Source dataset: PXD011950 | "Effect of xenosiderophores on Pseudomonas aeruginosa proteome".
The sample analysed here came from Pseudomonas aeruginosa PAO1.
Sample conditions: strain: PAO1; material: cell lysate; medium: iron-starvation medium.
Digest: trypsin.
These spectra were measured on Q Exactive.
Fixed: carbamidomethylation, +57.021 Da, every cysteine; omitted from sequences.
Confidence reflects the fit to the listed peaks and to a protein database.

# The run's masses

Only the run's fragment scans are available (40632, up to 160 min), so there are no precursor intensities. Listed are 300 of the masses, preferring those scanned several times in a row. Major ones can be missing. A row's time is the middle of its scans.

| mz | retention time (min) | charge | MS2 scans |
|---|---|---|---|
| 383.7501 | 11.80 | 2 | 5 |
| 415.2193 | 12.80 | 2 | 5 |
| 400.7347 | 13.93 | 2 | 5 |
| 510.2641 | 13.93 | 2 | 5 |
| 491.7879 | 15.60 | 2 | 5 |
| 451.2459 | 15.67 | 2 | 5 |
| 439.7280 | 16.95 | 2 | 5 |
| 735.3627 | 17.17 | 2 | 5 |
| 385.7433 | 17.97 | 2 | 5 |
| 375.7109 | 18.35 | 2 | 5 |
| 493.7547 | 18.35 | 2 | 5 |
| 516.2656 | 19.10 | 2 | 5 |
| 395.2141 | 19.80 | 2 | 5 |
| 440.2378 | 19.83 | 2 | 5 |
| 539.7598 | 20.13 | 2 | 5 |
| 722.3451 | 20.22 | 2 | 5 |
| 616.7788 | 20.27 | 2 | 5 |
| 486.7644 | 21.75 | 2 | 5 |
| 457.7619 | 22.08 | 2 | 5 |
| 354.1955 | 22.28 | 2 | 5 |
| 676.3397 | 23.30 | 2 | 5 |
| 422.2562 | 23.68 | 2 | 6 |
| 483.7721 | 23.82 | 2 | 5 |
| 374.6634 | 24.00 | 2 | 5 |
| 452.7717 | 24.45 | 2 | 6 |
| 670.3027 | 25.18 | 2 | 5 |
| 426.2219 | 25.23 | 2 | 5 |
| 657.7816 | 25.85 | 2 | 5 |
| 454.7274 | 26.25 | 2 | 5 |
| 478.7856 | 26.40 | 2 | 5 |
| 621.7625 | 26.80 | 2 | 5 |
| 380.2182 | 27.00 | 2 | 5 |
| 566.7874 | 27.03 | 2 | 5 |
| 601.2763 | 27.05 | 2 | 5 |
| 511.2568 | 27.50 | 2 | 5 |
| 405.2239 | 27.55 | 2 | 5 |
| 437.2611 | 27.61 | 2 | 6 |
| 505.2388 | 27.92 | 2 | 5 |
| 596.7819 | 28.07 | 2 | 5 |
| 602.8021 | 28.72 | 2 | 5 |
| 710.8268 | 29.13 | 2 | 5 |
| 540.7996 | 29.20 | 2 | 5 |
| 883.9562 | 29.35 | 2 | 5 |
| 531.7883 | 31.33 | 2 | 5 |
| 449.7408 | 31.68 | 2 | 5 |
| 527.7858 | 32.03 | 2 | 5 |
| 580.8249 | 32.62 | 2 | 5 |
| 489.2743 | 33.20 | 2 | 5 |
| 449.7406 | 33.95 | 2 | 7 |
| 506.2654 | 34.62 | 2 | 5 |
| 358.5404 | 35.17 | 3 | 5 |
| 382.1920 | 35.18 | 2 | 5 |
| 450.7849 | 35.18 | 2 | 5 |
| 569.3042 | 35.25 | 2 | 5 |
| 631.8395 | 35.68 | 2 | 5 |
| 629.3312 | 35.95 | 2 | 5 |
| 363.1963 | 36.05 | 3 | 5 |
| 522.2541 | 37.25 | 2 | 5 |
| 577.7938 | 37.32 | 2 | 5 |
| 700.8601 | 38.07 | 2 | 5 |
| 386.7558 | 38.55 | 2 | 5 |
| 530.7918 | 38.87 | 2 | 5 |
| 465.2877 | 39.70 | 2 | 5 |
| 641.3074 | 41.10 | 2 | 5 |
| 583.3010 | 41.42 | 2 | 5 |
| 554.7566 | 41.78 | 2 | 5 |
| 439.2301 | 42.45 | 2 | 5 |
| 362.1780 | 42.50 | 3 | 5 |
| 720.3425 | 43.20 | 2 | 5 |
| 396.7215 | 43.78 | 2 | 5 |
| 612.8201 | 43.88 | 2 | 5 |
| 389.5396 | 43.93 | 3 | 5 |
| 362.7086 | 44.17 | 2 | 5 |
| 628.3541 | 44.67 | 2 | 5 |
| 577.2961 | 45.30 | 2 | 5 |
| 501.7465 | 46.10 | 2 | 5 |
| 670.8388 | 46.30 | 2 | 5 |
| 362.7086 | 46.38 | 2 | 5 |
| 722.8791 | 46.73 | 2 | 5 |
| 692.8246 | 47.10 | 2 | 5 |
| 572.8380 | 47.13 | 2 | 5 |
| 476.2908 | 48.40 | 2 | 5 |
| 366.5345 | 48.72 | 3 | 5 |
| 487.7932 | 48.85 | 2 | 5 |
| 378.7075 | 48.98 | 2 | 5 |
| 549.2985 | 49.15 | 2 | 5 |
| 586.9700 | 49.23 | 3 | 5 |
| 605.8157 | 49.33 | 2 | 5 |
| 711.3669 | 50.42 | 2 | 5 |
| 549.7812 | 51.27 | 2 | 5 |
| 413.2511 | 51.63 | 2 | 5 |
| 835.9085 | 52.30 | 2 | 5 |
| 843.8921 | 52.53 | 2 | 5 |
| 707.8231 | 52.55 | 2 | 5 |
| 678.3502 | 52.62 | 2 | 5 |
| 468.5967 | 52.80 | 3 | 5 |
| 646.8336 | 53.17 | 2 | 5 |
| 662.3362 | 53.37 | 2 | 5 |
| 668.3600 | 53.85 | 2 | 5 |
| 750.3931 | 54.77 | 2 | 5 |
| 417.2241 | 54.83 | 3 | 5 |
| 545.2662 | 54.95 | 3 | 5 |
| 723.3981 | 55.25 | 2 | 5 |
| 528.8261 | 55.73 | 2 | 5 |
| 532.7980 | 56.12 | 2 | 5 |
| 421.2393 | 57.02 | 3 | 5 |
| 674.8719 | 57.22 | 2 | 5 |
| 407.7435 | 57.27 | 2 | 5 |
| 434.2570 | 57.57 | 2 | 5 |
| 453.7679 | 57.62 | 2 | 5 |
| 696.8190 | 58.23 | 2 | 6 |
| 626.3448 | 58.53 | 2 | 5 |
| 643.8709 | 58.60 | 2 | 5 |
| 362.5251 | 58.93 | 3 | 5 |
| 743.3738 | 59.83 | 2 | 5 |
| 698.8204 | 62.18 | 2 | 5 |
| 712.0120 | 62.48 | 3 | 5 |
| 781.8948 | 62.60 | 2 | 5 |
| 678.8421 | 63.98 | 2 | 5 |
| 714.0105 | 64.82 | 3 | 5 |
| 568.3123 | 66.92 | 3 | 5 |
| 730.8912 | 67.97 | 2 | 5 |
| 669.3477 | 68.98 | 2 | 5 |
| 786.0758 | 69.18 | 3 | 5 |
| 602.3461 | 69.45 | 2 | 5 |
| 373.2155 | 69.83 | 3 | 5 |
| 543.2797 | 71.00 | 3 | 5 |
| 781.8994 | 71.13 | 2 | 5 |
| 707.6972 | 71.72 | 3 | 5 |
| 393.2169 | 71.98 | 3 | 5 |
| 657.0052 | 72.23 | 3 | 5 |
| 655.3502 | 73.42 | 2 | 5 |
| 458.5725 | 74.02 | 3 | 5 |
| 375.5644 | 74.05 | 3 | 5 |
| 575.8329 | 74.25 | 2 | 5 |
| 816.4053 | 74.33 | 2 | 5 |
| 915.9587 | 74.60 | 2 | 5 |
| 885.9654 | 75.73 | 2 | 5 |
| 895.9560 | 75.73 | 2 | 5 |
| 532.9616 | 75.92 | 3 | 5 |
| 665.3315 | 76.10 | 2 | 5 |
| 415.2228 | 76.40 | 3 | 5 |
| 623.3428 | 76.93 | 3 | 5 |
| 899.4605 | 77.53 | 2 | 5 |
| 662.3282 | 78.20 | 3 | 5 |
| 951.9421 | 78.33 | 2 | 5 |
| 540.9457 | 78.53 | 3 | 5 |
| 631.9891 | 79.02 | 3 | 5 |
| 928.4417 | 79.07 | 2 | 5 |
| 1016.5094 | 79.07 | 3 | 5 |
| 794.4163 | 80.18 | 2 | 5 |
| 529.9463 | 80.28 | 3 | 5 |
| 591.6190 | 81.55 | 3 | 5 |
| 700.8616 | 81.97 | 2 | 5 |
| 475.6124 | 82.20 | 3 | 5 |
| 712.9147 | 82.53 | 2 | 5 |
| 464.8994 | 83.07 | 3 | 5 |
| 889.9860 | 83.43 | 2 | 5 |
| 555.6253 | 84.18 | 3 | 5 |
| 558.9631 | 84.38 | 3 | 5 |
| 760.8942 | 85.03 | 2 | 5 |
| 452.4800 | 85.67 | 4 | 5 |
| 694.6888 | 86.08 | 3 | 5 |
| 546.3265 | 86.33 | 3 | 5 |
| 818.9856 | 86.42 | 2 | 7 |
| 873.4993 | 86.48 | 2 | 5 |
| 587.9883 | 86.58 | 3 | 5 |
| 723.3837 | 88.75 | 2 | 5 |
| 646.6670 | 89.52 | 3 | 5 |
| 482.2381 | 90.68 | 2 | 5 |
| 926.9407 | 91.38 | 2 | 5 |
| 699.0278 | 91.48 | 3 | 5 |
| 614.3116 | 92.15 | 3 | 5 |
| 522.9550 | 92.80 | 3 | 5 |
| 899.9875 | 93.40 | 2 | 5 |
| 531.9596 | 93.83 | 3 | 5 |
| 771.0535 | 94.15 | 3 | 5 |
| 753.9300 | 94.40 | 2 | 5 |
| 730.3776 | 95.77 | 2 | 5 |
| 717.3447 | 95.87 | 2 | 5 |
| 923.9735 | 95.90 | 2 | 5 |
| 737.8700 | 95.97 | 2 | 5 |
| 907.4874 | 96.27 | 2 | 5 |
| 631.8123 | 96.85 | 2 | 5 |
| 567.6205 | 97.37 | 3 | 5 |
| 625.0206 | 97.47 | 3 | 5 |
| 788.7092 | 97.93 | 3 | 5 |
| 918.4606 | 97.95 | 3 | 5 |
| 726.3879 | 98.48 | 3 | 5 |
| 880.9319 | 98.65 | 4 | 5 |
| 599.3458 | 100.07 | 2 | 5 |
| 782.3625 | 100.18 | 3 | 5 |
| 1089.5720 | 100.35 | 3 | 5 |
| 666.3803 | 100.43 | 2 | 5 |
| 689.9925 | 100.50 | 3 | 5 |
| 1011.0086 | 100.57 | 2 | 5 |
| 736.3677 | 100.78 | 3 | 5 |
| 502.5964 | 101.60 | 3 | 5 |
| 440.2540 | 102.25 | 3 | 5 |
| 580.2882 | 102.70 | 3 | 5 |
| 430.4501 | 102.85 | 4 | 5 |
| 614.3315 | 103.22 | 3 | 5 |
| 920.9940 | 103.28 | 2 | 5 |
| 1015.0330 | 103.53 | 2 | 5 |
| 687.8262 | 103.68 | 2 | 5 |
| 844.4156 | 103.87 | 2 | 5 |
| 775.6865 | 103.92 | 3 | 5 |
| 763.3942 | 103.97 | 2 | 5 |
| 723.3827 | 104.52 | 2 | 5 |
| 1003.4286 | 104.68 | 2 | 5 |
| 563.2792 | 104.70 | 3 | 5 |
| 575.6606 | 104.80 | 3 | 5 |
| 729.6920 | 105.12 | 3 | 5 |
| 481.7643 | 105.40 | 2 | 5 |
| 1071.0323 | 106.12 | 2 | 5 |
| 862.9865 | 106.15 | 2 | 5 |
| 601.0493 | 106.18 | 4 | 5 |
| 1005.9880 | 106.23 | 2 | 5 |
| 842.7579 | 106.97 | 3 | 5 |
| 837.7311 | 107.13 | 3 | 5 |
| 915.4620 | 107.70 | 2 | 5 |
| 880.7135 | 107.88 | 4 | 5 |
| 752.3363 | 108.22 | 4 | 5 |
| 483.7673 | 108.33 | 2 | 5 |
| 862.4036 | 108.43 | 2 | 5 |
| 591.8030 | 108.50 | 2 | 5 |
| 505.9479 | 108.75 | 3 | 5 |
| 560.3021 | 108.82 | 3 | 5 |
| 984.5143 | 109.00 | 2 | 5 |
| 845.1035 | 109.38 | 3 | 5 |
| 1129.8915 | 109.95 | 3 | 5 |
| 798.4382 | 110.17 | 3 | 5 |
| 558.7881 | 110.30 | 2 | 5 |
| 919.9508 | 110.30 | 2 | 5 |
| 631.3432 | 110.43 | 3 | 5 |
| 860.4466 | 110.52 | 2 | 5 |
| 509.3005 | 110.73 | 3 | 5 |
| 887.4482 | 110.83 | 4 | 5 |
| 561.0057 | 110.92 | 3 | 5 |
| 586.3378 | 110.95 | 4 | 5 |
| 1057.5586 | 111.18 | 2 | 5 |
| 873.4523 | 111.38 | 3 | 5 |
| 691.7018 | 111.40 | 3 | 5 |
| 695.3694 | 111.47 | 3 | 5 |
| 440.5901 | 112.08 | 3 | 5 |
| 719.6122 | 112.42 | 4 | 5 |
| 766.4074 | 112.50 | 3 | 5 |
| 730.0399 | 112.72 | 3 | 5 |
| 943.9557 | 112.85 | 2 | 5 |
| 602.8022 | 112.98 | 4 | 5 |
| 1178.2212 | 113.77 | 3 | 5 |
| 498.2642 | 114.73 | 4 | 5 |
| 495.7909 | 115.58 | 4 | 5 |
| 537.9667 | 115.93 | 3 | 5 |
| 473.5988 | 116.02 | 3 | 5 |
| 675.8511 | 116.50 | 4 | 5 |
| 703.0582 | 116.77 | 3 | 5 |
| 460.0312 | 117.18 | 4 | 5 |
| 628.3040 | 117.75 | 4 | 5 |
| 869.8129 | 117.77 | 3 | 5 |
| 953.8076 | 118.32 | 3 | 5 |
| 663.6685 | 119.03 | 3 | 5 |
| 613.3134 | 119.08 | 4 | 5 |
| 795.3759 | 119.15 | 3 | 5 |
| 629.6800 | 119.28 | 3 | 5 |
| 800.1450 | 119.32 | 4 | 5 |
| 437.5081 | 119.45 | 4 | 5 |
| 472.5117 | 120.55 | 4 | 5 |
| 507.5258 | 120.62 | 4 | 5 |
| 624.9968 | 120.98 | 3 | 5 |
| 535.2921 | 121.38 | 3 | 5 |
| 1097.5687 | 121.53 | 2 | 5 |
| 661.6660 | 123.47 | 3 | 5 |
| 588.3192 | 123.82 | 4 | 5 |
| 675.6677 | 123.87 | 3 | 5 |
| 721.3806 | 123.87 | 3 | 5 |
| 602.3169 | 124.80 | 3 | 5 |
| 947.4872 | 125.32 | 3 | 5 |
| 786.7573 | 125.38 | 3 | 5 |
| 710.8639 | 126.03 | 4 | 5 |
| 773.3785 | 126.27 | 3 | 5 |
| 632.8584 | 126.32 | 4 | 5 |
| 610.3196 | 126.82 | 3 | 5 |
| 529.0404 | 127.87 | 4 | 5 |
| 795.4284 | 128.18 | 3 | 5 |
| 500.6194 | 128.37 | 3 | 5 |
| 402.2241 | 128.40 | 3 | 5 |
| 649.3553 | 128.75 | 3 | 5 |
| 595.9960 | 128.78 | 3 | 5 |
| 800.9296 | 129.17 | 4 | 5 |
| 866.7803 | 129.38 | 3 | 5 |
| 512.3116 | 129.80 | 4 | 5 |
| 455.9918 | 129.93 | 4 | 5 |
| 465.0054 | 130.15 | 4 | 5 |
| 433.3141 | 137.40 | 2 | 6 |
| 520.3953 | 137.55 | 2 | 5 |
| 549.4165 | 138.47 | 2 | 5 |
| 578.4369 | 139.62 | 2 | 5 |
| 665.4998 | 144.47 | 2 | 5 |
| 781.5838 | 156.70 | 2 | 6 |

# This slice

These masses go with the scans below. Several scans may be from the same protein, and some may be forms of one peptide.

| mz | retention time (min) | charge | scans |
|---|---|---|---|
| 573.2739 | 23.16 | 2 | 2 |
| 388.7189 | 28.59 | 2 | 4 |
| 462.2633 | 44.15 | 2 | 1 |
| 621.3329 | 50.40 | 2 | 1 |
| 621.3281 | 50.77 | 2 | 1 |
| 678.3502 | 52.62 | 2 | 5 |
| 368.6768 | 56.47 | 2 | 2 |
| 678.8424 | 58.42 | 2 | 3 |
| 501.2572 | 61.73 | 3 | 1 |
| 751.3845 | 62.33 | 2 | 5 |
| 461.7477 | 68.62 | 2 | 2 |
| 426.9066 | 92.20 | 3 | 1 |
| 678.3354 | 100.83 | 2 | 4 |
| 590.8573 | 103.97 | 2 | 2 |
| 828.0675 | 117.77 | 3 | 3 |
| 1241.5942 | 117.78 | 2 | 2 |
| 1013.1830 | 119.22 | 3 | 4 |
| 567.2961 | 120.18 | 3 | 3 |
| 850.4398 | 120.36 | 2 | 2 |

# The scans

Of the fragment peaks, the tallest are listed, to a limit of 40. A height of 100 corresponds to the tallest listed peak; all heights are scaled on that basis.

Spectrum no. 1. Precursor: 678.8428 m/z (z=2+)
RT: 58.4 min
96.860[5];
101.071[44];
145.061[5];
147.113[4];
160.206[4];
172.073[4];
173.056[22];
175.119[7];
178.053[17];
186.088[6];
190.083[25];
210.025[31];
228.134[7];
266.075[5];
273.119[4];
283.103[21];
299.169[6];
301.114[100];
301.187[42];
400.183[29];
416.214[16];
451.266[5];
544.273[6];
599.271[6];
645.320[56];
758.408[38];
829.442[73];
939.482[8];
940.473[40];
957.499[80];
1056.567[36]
ID: N[Deamidated]GQVQAITQDGPK, secure, 98%
From: Probable binding protein component of ABC transporter (PA2204, Q9I1R3)
Matched peaks: immonium Q = 101.071; a2 = 145.061; y1 = 147.113; b2 = 173.056; int GQ = 186.088; int QV = 228.134; a3 = 273.119; b3-H2O = 283.103; int VQA = 299.169; b3 = 301.114; y3 = 301.187; b4 = 400.183; y4 = 416.214; y5 = 544.273; y6 = 645.320; y7 = 758.408; y8 = 829.442; y9-H2O = 939.482; y9-NH3 = 940.473; y9 = 957.499; y10 = 1056.567

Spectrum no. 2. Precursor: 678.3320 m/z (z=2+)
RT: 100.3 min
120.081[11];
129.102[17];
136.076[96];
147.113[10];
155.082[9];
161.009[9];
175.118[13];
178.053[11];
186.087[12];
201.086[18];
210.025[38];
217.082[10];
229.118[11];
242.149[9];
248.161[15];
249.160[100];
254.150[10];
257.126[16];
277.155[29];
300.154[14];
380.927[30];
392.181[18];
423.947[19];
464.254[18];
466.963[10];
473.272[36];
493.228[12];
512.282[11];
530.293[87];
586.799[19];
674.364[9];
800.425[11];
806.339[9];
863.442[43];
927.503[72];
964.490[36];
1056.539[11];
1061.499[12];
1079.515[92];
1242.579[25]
ID: IYDTWFGPQTK, probable, 90%
From: Probable binding protein component of ABC transporter (PA2204, Q9I1R3)
Matched peaks: immonium F = 120.081; y1-H2O = 129.102; immonium Y = 136.076; y1 = 147.113; int GP = 155.082; int DT = 217.082; y2 = 248.161; a2 = 249.160; b2 = 277.155; b3 = 392.181; y4 = 473.272; b4 = 493.228; y5-H2O = 512.282; y5 = 530.293; y7 = 863.442; y8 = 964.490; y9-H2O = 1061.499; y9 = 1079.515; y10 = 1242.579

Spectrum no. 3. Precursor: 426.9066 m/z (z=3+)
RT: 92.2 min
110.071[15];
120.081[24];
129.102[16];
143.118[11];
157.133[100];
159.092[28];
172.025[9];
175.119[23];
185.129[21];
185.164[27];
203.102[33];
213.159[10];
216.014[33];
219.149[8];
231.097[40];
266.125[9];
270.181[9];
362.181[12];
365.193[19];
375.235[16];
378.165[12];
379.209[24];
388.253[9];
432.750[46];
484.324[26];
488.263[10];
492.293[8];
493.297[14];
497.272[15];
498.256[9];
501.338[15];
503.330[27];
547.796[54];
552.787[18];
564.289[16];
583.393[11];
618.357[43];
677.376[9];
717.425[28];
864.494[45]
ID: ALTEFVDKSLR, secure, 99%
From: Probable binding protein component of ABC transporter (PA2204, Q9I1R3)
Matched peaks: immonium F = 120.081; a2 = 157.133; y1 = 175.119; b2 = 185.129; int TE-CO = 203.102; int TE = 231.097; y3 = 375.235; int TEF = 378.165; y7^2 = 432.750; y8-H2O^2 = 488.263; y8^2 = 497.272; y4 = 503.330; y9^2 = 547.796; y5 = 618.357; y6 = 717.425; y7 = 864.494

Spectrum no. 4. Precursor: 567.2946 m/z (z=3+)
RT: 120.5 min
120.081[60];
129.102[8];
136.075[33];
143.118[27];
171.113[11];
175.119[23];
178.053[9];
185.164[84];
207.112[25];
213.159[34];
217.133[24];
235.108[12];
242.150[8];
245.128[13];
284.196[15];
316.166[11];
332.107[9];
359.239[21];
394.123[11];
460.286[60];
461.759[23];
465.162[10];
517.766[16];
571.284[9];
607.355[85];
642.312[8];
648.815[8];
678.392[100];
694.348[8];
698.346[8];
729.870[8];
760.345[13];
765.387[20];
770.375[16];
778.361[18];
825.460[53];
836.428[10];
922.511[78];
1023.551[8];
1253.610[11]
ID: VIAYDDTPFAFTALR, secure, 99%
From: Probable binding protein component of ABC transporter (PA2204, Q9I1R3)
Matched peaks: immonium F = 120.081; immonium Y = 136.075; y1 = 175.119; a2 = 185.164; int AY-CO = 207.112; b2 = 213.159; int PF-CO = 217.133; int AY = 235.108; int PF = 245.128; b3 = 284.196; int PFA = 316.166; int DDT = 332.107; y3 = 359.239; int YDD = 394.123; y4 = 460.286; y8^2 = 461.759; int AYDD = 465.162; y5 = 607.355; y6 = 678.392; b7-H2O = 760.345; b7 = 778.361; y7 = 825.460; y8 = 922.511; y9 = 1023.551; y11 = 1253.610

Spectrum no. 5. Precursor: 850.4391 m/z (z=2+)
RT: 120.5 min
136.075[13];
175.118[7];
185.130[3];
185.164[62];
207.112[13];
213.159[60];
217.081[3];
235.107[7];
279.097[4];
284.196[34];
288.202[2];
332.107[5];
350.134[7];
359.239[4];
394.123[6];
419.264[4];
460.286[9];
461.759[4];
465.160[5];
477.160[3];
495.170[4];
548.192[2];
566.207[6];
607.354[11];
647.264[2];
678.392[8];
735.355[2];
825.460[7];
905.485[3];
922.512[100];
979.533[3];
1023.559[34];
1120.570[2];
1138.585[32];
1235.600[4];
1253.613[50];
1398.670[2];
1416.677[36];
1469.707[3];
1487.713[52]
The same neutral mass as scan 4, in a different charge state and at about the same time. Shared peaks include scan 4's y4, y5, y6, y7, y8, y8^2, y9 and y11.
ID: VIAYDDTPFAFTALR, secure, 99%
From: Probable binding protein component of ABC transporter (PA2204, Q9I1R3)
Matched peaks: immonium Y = 136.075; y1 = 175.118; int IA = 185.130; a2 = 185.164; int AY-CO = 207.112; b2 = 213.159; int DT = 217.081; int AY = 235.107; int YD = 279.097; b3 = 284.196; y2 = 288.202; int DDT = 332.107; int AYD = 350.134; y3 = 359.239; int YDD = 394.123; y4 = 460.286; y8^2 = 461.759; int AYDD = 465.160; int YDDT = 495.170; y5 = 607.354; y6 = 678.392; y13-H2O^2 = 735.355; y7 = 825.460; y8-NH3 = 905.485; y8 = 922.512; y9 = 1023.559; y10-H2O = 1120.570; y10 = 1138.585; y11-H2O = 1235.600; y11 = 1253.613; y12-H2O = 1398.670; y12 = 1416.677; y13-H2O = 1469.707; y13 = 1487.713

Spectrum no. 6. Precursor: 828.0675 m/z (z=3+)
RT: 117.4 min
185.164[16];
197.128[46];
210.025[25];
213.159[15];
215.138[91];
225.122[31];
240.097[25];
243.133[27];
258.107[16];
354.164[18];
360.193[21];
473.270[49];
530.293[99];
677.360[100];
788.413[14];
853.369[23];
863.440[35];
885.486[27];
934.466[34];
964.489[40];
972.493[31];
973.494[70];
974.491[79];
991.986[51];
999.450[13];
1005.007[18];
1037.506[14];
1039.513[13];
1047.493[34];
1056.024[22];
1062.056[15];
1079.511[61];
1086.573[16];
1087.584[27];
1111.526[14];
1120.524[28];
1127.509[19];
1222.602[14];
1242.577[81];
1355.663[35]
Relative to scan 2, the neutral mass is about 1126.53 Da heavier. Shared peaks include that scan's y4, y5, y7, y8, y9 and y10.
ID: ELEQDGQAQKIYDTWFGPQTK, secure, 99%
From: Probable binding protein component of ABC transporter (PA2204, Q9I1R3)
Matched peaks: a2 = 215.138; b2-H2O = 225.122; int EQ-H2O = 240.097; b2 = 243.133; int EQ = 258.107; b3-H2O = 354.164; y4 = 473.270; y5 = 530.293; y6 = 677.360; b8-H2O = 853.369; y7 = 863.440; y16^2 = 934.466; y8 = 964.489; y17^2 = 991.986; b9 = 999.450; y18-NH3^2 = 1047.493; y18^2 = 1056.024; y9 = 1079.511; y19-H2O^2 = 1111.526; y19^2 = 1120.524; b11-H2O = 1222.602; y10 = 1242.577; y11 = 1355.663

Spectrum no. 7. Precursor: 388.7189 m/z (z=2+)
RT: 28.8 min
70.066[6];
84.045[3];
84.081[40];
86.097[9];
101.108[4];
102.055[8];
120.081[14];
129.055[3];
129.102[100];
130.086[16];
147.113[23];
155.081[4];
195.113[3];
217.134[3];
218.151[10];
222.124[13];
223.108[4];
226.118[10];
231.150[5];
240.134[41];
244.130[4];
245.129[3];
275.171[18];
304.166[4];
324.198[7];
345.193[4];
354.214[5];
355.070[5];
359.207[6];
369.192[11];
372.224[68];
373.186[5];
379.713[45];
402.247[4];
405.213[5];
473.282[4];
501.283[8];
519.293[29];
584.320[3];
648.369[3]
ID: EKFPGAK, secure, 99%
From: Probable binding protein component of ABC transporter (PA2204, Q9I1R3)
Matched peaks: immonium P = 70.066; immonium E-H2O = 84.045; immonium K-NH3 = 84.081; immonium K = 101.108; a1 = 102.055; immonium F = 120.081; y1-H2O = 129.102; y1-NH3 = 130.086; y1 = 147.113; int PG = 155.081; int FP-CO = 217.134; y2 = 218.151; int PGA = 226.118; b2-H2O = 240.134; int FP = 245.129; y3 = 275.171; y6^2 = 324.198; y4-H2O = 354.214; y4 = 372.224; int FPGA = 373.186; parent-H2O^2 = 379.713; b3 = 405.213; y5 = 519.293

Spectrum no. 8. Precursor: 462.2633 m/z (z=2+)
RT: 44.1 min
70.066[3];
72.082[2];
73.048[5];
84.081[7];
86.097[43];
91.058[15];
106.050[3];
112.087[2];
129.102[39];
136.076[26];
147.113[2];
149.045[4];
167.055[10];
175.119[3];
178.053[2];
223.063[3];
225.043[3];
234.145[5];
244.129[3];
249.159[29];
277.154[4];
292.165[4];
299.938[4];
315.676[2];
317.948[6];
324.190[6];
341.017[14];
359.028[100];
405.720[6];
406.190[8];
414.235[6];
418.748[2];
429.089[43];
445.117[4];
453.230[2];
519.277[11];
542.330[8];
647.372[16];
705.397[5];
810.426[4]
ID: LYKIGDKS, secure, 99%
From: Probable binding protein component of ABC transporter (PA2204, Q9I1R3)
Matched peaks: immonium K-NH3 = 84.081; immonium L/I = 86.097; y1 = 106.050; immonium Y = 136.076; y2 = 234.145; a2 = 249.159; b2 = 277.154; y6-NH3^2 = 315.676; y6^2 = 324.190; y7^2 = 405.720; y4 = 406.190; int KIGD = 414.235; y5 = 519.277; y6 = 647.372

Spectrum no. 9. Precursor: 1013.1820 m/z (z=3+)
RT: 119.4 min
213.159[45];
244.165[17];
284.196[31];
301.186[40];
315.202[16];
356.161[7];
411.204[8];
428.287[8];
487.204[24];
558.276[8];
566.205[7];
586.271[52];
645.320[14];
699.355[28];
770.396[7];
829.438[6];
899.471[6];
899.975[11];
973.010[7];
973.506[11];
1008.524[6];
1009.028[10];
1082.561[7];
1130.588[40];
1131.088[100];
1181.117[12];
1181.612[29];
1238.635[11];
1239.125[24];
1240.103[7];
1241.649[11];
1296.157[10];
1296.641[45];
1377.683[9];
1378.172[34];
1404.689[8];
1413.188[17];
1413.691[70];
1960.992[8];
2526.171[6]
Relative to scan 1, this peptide measures about 1680.85 Da heavier. Recurring here: scan 1's y3, y6 and y8.
ID: VIAYDDTPFAFTALRN[Deamidated]GQVQAITQDGPK, probable, 95%
From: Probable binding protein component of ABC transporter (PA2204, Q9I1R3)
Matched peaks: b2 = 213.159; y2 = 244.165; b3 = 284.196; y3 = 301.186; y6 = 645.320; y8 = 829.438; y17^2 = 899.471; y17^2 M+1 = 899.975; y18^2 = 973.010; y18^2 M+1 = 973.506; y19^2 = 1008.524; y19^2 M+1 = 1009.028; y21^2 = 1130.588; y21^2 M+1 = 1131.088; y22^2 = 1181.117; y22^2 M+1 = 1181.612; y23^2 = 1238.635; b23-NH3^2 = 1239.125; y12 = 1241.649; y24^2 = 1296.157; y25^2 = 1377.683; y26-NH3^2 = 1404.689; y26^2 = 1413.188

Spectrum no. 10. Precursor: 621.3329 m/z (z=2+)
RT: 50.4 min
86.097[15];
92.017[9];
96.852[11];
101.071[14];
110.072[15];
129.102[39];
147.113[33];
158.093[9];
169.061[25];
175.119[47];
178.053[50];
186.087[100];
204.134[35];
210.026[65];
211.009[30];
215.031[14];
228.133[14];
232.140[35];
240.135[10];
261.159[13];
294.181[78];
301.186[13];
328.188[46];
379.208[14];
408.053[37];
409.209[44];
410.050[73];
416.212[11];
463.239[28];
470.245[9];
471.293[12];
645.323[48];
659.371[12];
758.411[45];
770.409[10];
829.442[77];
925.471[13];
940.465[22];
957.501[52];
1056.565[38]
Relative to scan 1, the neutral mass is about 115.02 Da lighter. The peaks in common include scan 1's y1, y3, y4, y6, y7, y8, y9 and y10.
ID: GQVQAITQDGPK, probable, 90%
From: Probable binding protein component of ABC transporter (PA2204, Q9I1R3)
Matched peaks: immonium L/I = 86.097; immonium Q = 101.071; y1-H2O = 129.102; y1 = 147.113; a2 = 158.093; b2-NH3 = 169.061; b2 = 186.087; y3 = 301.186; y4 = 416.212; y9-H2O^2 = 470.245; y6 = 645.323; y7 = 758.411; y8 = 829.442; y9-NH3 = 940.465; y9 = 957.501; y10 = 1056.565

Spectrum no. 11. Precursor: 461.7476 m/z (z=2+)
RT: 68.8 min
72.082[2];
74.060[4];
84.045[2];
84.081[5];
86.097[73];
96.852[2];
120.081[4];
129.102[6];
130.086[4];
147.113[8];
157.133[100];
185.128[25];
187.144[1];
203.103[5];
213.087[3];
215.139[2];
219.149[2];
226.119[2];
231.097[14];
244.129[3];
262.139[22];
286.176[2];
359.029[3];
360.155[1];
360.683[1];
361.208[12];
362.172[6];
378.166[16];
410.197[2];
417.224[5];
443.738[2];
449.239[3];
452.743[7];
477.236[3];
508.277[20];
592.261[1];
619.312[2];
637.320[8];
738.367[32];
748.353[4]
Compared with scan 3, this peptide measures about 356.22 Da lighter. Recurring here: scan 3's b2. Shifted by that mass: scan 3's y4 to 147.113 (y1 here), y5 to 262.139 (y2 here), y6 to 361.208 (y3 here), y7 to 508.277 (y4 here).
ID: ALTEFVDK, secure, 99%
From: Probable binding protein component of ABC transporter (PA2204, Q9I1R3)
Matched peaks: immonium V = 72.082; immonium T = 74.060; immonium E-H2O = 84.045; immonium K-NH3 = 84.081; immonium L/I = 86.097; immonium F = 120.081; y1-H2O = 129.102; y1-NH3 = 130.086; y1 = 147.113; a2 = 157.133; b2 = 185.128; int LT-CO = 187.144; int TE-CO = 203.103; int TE-H2O = 213.087; int LT = 215.139; int TE = 231.097; y2-H2O = 244.129; y2 = 262.139; b3 = 286.176; int TEF-H2O = 360.155; y6-H2O^2 = 360.683; y3 = 361.208; int FVD = 362.172; int TEF = 378.166; y7-H2O^2 = 417.224; parent-H2O^2 = 452.743; int TEFV = 477.236; y4 = 508.277; y5-H2O = 619.312; y5 = 637.320; y6 = 738.367

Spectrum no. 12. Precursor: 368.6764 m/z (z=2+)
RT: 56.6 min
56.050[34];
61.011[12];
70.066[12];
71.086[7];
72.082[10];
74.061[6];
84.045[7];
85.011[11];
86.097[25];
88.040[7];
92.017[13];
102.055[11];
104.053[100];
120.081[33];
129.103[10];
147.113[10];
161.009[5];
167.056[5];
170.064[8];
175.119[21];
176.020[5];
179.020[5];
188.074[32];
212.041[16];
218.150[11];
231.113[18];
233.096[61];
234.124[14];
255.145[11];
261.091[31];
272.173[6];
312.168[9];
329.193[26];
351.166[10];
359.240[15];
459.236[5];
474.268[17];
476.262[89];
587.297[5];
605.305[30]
ID: none found

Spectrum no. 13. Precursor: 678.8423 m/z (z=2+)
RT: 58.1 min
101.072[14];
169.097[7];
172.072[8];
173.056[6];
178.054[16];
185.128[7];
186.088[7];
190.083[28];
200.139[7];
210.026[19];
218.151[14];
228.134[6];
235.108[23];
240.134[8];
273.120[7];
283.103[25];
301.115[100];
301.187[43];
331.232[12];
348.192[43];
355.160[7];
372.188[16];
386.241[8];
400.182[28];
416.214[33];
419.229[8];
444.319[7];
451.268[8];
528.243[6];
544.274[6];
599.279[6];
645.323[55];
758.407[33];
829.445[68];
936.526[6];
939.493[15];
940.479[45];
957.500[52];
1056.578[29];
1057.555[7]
Same precursor as scan 1 and at about the same time. The peaks in common include that scan's y3, y4, y5, y6, y7, y8, y9 and y10.
ID: N[Deamidated]GQVQAITQDGPK, secure, 98%
From: Probable binding protein component of ABC transporter (PA2204, Q9I1R3)
Matched peaks: immonium Q = 101.072; b2 = 173.056; int AI = 185.128; int GQ = 186.088; int QV-CO = 200.139; int QV = 228.134; a3 = 273.120; b3-H2O = 283.103; b3 = 301.115; y3 = 301.187; a4 = 372.188; b4 = 400.182; y4 = 416.214; b5 = 528.243; y5 = 544.274; b6 = 599.279; y6 = 645.323; y7 = 758.407; y8 = 829.445; y9-H2O = 939.493; y9-NH3 = 940.479; y9 = 957.500; y10 = 1056.578

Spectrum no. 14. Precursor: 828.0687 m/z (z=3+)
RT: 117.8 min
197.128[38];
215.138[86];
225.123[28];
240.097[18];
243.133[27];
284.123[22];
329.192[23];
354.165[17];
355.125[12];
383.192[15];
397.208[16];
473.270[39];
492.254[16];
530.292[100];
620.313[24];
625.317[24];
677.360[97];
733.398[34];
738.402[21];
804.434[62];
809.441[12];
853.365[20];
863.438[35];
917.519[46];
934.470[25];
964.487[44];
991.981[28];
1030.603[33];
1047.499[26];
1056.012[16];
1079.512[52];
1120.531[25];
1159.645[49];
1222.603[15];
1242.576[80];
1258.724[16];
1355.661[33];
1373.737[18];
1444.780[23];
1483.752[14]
The same precursor as scan 6 and at about the same time. Shared peaks include scan 6's y8, y9, y10, y11, y16^2, y17^2, y18^2 and y19^2.
ID: ELEQDGQAQKIYDTWFGPQTK, secure, 99%
From: Probable binding protein component of ABC transporter (PA2204, Q9I1R3)
Matched peaks: a2 = 215.138; b2-H2O = 225.123; b2 = 243.133; b3-H2O = 354.165; y4 = 473.270; y5 = 530.292; y6 = 677.360; b8-H2O = 853.365; y7 = 863.438; y16^2 = 934.470; y8 = 964.487; y17^2 = 991.981; y18-NH3^2 = 1047.499; y18^2 = 1056.012; y9 = 1079.512; y19^2 = 1120.531; b11-H2O = 1222.603; y10 = 1242.576; y11 = 1355.661; y12 = 1483.752

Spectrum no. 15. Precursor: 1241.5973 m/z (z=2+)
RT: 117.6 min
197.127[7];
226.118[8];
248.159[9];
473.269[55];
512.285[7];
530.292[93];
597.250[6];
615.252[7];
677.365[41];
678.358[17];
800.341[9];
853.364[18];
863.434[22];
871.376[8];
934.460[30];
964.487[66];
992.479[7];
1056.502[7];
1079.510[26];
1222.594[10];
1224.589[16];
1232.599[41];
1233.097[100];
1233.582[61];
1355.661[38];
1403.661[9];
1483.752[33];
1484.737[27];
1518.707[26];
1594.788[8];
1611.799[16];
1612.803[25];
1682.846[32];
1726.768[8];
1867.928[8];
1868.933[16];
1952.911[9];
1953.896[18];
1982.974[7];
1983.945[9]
The same neutral mass as scan 6, at another charge and at about the same time. The peaks in common include that scan's y4, y5, y6, y7, y8, y9, y11 and y16^2.
ID: ELEQDGQAQKIYDTWFGPQTK, secure, 99%
From: Probable binding protein component of ABC transporter (PA2204, Q9I1R3)
Matched peaks: int PQ = 226.118; y2 = 248.159; y4 = 473.269; y5-H2O = 512.285; y5 = 530.292; b5-H2O = 597.250; b5 = 615.252; y6 = 677.365; b7 = 800.341; b8-H2O = 853.364; y7 = 863.434; b8 = 871.376; y16^2 = 934.460; y8 = 964.487; y9 = 1079.510; b11-H2O = 1222.594; parent-H2O^2 = 1232.599; parent-NH3^2 = 1233.097; y11 = 1355.661; b12 = 1403.661; y12 = 1483.752; b13 = 1518.707; y13-NH3 = 1594.788; y13 = 1611.799; y13 M+1 = 1612.803; y14 = 1682.846; y16 = 1867.928; y16 M+1 = 1868.933; b16 = 1952.911; y17 = 1982.974

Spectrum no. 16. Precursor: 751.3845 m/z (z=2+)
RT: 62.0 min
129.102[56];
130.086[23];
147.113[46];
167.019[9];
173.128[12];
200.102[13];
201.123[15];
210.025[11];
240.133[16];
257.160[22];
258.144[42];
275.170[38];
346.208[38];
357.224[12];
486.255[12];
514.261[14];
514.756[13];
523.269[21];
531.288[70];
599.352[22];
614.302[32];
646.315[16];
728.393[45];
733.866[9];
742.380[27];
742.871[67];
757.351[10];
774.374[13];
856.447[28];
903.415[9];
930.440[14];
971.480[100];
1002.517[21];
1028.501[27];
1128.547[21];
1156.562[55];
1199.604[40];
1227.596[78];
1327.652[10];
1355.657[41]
ID: SLRELEQDGQAQK, secure, 99%
From: Probable binding protein component of ABC transporter (PA2204, Q9I1R3)
Matched peaks: y1-H2O = 129.102; y1-NH3 = 130.086; y1 = 147.113; a2 = 173.128; int QA = 200.102; b2 = 201.123; y2-H2O = 257.160; y2-NH3 = 258.144; y2 = 275.170; y3 = 346.208; b3 = 357.224; y5-NH3 = 514.261; b9^2 = 514.756; y5 = 531.288; b5 = 599.352; b11^2 = 614.302; y6 = 646.315; b6 = 728.393; parent-H2O^2 = 742.380; parent-NH3^2 = 742.871; y7-NH3 = 757.351; y7 = 774.374; b7 = 856.447; y8 = 903.415; b8 = 971.480; b9 = 1028.501; b10 = 1156.562; a11 = 1199.604; b11 = 1227.596; a12 = 1327.652; b12 = 1355.657

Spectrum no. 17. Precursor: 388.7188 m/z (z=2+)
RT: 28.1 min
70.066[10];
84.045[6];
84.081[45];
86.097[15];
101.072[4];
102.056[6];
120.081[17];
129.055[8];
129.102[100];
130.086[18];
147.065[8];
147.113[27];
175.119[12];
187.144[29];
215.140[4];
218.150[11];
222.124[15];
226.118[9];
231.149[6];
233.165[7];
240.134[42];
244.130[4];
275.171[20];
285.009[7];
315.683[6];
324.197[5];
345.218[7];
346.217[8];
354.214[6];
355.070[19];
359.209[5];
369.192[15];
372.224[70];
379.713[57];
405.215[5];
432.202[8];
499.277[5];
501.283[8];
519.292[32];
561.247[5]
Same precursor as scan 7. Recurring here: that scan's b3, y1, y2, y3, y4, y5 and y6^2.
ID: EKFPGAK, secure, 99%
From: Probable binding protein component of ABC transporter (PA2204, Q9I1R3)
Matched peaks: immonium P = 70.066; immonium E-H2O = 84.045; immonium K-NH3 = 84.081; a1 = 102.056; immonium F = 120.081; y1-H2O = 129.102; y1-NH3 = 130.086; y1 = 147.113; y2 = 218.150; int PGA = 226.118; b2-H2O = 240.134; y3 = 275.171; y6-NH3^2 = 315.683; y6^2 = 324.197; y4-H2O = 354.214; y4 = 372.224; parent-H2O^2 = 379.713; b3 = 405.215; y5 = 519.292

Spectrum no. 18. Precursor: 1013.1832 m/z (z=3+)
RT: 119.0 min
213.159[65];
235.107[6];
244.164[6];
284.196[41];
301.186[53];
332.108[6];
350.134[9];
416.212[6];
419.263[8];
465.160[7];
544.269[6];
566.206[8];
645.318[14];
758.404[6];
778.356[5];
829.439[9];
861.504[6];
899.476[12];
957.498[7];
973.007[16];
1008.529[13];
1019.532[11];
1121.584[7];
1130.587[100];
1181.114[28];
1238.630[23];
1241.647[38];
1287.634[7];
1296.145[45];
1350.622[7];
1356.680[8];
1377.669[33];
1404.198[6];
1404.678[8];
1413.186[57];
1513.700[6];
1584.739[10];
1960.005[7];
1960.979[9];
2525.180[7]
Same precursor as scan 9 and at about the same time. The peaks in common include scan 9's y18^2, y19^2, y21^2, y22^2, y23^2, y24^2, y25^2 and y26^2.
ID: VIAYDDTPFAFTALRN[Deamidated]GQVQAITQDGPK, probable, 95%
From: Probable binding protein component of ABC transporter (PA2204, Q9I1R3)
Matched peaks: b2 = 213.159; int AY = 235.107; y2 = 244.164; b3 = 284.196; y3 = 301.186; int DDT = 332.108; int AYD = 350.134; y4 = 416.212; int AYDD = 465.160; y5 = 544.269; y6 = 645.318; y7 = 758.404; b7 = 778.356; y8 = 829.439; y17^2 = 899.476; y9 = 957.498; y18^2 = 973.007; y19^2 = 1008.529; y21-H2O^2 = 1121.584; y21^2 = 1130.587; y22^2 = 1181.114; y23^2 = 1238.630; y12 = 1241.647; y24-NH3^2 = 1287.634; y24^2 = 1296.145; y13 = 1356.680; y25^2 = 1377.669; y26-NH3^2 = 1404.678; y26^2 = 1413.186

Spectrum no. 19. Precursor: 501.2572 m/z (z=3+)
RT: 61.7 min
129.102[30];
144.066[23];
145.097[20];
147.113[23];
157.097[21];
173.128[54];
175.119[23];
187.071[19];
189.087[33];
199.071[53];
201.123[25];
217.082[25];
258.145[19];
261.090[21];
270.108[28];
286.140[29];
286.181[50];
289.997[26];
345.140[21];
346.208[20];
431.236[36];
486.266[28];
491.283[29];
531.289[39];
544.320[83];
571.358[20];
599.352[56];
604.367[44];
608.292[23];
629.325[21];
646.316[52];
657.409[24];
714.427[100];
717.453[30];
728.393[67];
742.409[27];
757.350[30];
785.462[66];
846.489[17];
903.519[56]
The same neutral mass as scan 16, in a different charge state and at about the same time. Recurring here: that scan's b2, b5, b6, y1, y3, y5 and y6.
ID: SLRELEQDGQAQK, secure, 99%
From: Probable binding protein component of ABC transporter (PA2204, Q9I1R3)
Matched peaks: y1-H2O = 129.102; y1 = 147.113; a2 = 173.128; b2 = 201.123; y2-NH3 = 258.145; y3 = 346.208; b4 = 486.266; y5 = 531.289; a5 = 571.358; b5 = 599.352; y6 = 646.316; b6 = 728.393; y7-NH3 = 757.350
Apparently also in the isolation window: DTAGLLQQR, 2+, precursor 501.27. Ions: y1 = 175.119; b2 = 217.082; b4 = 345.140; y3 = 431.236; y4 = 544.320; y6 = 714.427; y7 = 785.462

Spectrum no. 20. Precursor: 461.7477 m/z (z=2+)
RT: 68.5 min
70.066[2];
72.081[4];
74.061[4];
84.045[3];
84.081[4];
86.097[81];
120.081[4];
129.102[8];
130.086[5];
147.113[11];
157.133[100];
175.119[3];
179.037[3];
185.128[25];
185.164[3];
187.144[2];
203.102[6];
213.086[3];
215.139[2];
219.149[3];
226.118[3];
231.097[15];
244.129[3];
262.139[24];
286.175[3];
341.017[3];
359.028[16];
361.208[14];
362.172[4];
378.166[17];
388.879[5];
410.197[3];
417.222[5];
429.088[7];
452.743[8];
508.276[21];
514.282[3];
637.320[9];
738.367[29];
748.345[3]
The same precursor as scan 11 and at about the same time. The peaks in common include that scan's b2, b3, y1, y2, y3, y4, y5 and y6.
ID: ALTEFVDK, secure, 99%
From: Probable binding protein component of ABC transporter (PA2204, Q9I1R3)
Matched peaks: immonium V = 72.081; immonium T = 74.061; immonium E-H2O = 84.045; immonium K-NH3 = 84.081; immonium L/I = 86.097; immonium F = 120.081; y1-H2O = 129.102; y1-NH3 = 130.086; y1 = 147.113; a2 = 157.133; b2 = 185.128; int LT-CO = 187.144; int TE-CO = 203.102; int TE-H2O = 213.086; int LT = 215.139; int TE = 231.097; y2-H2O = 244.129; y2 = 262.139; b3 = 286.175; y3 = 361.208; int FVD = 362.172; int TEF = 378.166; y7-H2O^2 = 417.222; parent-H2O^2 = 452.743; y4 = 508.276; y5 = 637.320; y6 = 738.367

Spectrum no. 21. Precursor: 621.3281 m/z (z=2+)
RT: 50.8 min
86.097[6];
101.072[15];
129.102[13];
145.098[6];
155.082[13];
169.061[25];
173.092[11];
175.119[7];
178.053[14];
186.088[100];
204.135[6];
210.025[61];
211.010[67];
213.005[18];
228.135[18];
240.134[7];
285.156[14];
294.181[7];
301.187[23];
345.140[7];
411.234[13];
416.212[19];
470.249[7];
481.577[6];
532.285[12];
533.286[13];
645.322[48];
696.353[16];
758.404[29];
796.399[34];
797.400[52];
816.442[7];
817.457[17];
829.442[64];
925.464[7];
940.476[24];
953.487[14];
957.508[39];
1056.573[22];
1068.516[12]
The same precursor as scan 10 and at about the same time. Recurring here: that scan's b2, y3, y4, y6, y7, y8, y9 and y10.
ID: GQVQAITQDGPK, secure, 99%
From: Probable binding protein component of ABC transporter (PA2204, Q9I1R3)
Matched peaks: immonium L/I = 86.097; immonium Q = 101.072; y1-H2O = 129.102; int GP = 155.082; b2-NH3 = 169.061; b2 = 186.088; int QV = 228.135; b3 = 285.156; y3 = 301.187; int TQD = 345.140; y4 = 416.212; y9-H2O^2 = 470.249; y6 = 645.322; y7 = 758.404; y8 = 829.442; y9-NH3 = 940.476; y9 = 957.508; y10 = 1056.573

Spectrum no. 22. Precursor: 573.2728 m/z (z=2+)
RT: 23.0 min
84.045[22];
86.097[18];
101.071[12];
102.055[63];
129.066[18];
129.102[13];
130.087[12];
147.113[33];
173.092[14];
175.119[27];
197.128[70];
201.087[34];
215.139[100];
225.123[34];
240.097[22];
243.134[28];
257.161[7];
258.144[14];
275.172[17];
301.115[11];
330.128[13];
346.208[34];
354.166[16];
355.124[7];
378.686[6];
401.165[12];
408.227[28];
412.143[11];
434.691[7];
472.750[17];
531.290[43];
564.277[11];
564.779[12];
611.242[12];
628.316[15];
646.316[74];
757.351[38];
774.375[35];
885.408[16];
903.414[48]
Against scan 19, this peptide measures about 356.22 Da lighter. Shared peaks include that scan's y1, y3, y5 and y6. Moved by the same mass: that scan's b5 to 243.134 (b2 here).
ID: ELEQDGQAQK, secure, 99%
From: Probable binding protein component of ABC transporter (PA2204, Q9I1R3)
Matched peaks: immonium E-H2O = 84.045; immonium L/I = 86.097; immonium Q = 101.071; a1 = 102.055; y1-H2O = 129.102; y1-NH3 = 130.087; y1 = 147.113; a2 = 215.139; b2-H2O = 225.123; b2 = 243.134; y2-H2O = 257.161; y2-NH3 = 258.144; y2 = 275.172; int QDG = 301.115; y3 = 346.208; b3-H2O = 354.166; y7-H2O^2 = 378.686; y5 = 531.290; y6 = 646.316; y7-NH3 = 757.351; y7 = 774.375; y8-H2O = 885.408; y8 = 903.414

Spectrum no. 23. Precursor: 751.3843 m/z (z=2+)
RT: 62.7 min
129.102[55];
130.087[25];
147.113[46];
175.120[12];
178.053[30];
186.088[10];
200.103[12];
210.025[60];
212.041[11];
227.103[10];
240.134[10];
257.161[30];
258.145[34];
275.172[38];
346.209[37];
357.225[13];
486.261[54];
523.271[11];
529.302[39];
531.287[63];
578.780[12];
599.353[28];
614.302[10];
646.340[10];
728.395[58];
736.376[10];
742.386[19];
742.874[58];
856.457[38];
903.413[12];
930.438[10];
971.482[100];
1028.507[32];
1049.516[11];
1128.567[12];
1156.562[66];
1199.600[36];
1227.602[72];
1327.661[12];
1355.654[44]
Same precursor as scan 16. Shared peaks include that scan's b11, b11^2, b12, y1, y2, y3, y5 and y8.
ID: SLRELEQDGQAQK, secure, 99%
From: Probable binding protein component of ABC transporter (PA2204, Q9I1R3)
Matched peaks: y1-H2O = 129.102; y1-NH3 = 130.087; y1 = 147.113; int GQ = 186.088; int QA = 200.103; y2-H2O = 257.161; y2-NH3 = 258.145; y2 = 275.172; y3 = 346.209; b3 = 357.225; b4 = 486.261; y5 = 531.287; b10^2 = 578.780; b5 = 599.353; b11^2 = 614.302; b6 = 728.395; parent-H2O^2 = 742.386; parent-NH3^2 = 742.874; b7 = 856.457; y8 = 903.413; b8 = 971.482; b9 = 1028.507; a10 = 1128.567; b10 = 1156.562; a11 = 1199.600; b11 = 1227.602; a12 = 1327.661; b12 = 1355.654

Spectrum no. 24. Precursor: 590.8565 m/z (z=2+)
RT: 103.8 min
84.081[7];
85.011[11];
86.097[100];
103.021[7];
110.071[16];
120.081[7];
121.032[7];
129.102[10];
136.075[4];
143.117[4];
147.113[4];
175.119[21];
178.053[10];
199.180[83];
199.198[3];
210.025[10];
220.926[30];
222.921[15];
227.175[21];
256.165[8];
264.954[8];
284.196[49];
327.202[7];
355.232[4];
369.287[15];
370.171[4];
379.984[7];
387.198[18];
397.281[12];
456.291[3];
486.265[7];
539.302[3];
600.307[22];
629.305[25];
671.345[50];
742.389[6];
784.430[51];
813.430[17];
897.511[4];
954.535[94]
ID: LIGLLANVPDR, secure, 99%
From: Probable binding protein component of ABC transporter (PA2204, Q9I1R3)
Matched peaks: immonium L/I = 86.097; y1 = 175.119; a2 = 199.180; b2 = 227.175; b3 = 284.196; int GLLA = 355.232; a4 = 369.287; y3-NH3 = 370.171; y3 = 387.198; b4 = 397.281; y4 = 486.265; y5 = 600.307; y6 = 671.345; y7 = 784.430; y8 = 897.511; y9 = 954.535

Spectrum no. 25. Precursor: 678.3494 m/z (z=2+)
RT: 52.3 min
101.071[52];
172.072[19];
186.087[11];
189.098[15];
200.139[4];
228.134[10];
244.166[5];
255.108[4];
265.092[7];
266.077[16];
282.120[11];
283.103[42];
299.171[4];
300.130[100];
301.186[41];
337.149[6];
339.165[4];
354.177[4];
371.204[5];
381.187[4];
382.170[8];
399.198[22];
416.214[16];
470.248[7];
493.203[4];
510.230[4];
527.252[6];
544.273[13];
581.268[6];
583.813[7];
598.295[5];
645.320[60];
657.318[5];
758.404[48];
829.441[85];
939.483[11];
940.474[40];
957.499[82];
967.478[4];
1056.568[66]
Against scan 13, this peptide measures about 0.99 Da lighter. The peaks in common include scan 13's y3, y4, y5, y6, y7, y8, y9 and y10. Shifted by that mass: scan 13's b2 to 172.072, b3 to 300.130, b4 to 399.198, b5 to 527.252, b6 to 598.295.
ID: NGQVQAITQDGPK, secure, 99%
From: Probable binding protein component of ABC transporter (PA2204, Q9I1R3)
Matched peaks: immonium Q = 101.071; b2 = 172.072; int GQ = 186.087; int QV-CO = 200.139; int QV = 228.134; y2 = 244.166; b3-H2O = 282.120; b3-NH3 = 283.103; int VQA = 299.171; b3 = 300.130; y3 = 301.186; a4 = 371.204; b4-H2O = 381.187; b4-NH3 = 382.170; b4 = 399.198; y4 = 416.214; y9-H2O^2 = 470.248; b5-NH3 = 510.230; b5 = 527.252; y5 = 544.273; b6-NH3 = 581.268; y11-H2O^2 = 583.813; b6 = 598.295; y6 = 645.320; y7 = 758.404; y8 = 829.441; y9-H2O = 939.483; y9 = 957.499; y10 = 1056.568

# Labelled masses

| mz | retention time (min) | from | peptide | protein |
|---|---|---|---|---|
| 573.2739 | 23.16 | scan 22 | ELEQDGQAQK | Probable binding protein component of ABC transporter (Q9I1R3) |
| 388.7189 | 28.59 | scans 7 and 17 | EKFPGAK | Probable binding protein component of ABC transporter (Q9I1R3) |
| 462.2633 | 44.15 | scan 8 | LYKIGDKS | Probable binding protein component of ABC transporter (Q9I1R3) |
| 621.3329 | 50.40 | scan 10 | GQVQAITQDGPK | Probable binding protein component of ABC transporter (Q9I1R3) |
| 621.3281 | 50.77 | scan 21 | GQVQAITQDGPK | Probable binding protein component of ABC transporter (Q9I1R3) |
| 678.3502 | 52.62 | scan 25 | NGQVQAITQDGPK | Probable binding protein component of ABC transporter (Q9I1R3) |
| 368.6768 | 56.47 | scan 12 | unknown | - |
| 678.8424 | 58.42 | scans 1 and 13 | N[Deamidated]GQVQAITQDGPK | Probable binding protein component of ABC transporter (Q9I1R3) |
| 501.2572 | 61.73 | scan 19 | SLRELEQDGQAQK | Probable binding protein component of ABC transporter (Q9I1R3) |
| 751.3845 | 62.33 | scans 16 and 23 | SLRELEQDGQAQK | Probable binding protein component of ABC transporter (Q9I1R3) |
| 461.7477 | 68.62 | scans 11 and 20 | ALTEFVDK | Probable binding protein component of ABC transporter (Q9I1R3) |
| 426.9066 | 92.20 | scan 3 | ALTEFVDKSLR | Probable binding protein component of ABC transporter (Q9I1R3) |
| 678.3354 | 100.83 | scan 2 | IYDTWFGPQTK | Probable binding protein component of ABC transporter (Q9I1R3) |
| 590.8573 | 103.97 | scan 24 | LIGLLANVPDR | Probable binding protein component of ABC transporter (Q9I1R3) |
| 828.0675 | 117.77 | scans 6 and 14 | ELEQDGQAQKIYDTWFGPQTK | Probable binding protein component of ABC transporter (Q9I1R3) |
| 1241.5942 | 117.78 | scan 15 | ELEQDGQAQKIYDTWFGPQTK | Probable binding protein component of ABC transporter (Q9I1R3) |
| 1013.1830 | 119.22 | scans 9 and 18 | VIAYDDTPFAFTALRN[Deamidated]GQVQAITQDGPK | Probable binding protein component of ABC transporter (Q9I1R3) |
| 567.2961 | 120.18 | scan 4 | VIAYDDTPFAFTALR | Probable binding protein component of ABC transporter (Q9I1R3) |
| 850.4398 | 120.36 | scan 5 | VIAYDDTPFAFTALR | Probable binding protein component of ABC transporter (Q9I1R3) |

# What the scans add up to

- Scans 1, 2, 3, 4, 5, 6, 7, 8, 9, 10, 11, 13, 14, 15, 16, 17, 18, 19, 20, 21, 22, 23, 24 and 25: 13 peptides of Probable binding protein component of ABC transporter (PA2204, Q9I1R3). These scans cover residues 154-199, 224-255 and 261-268 of its 268 residues.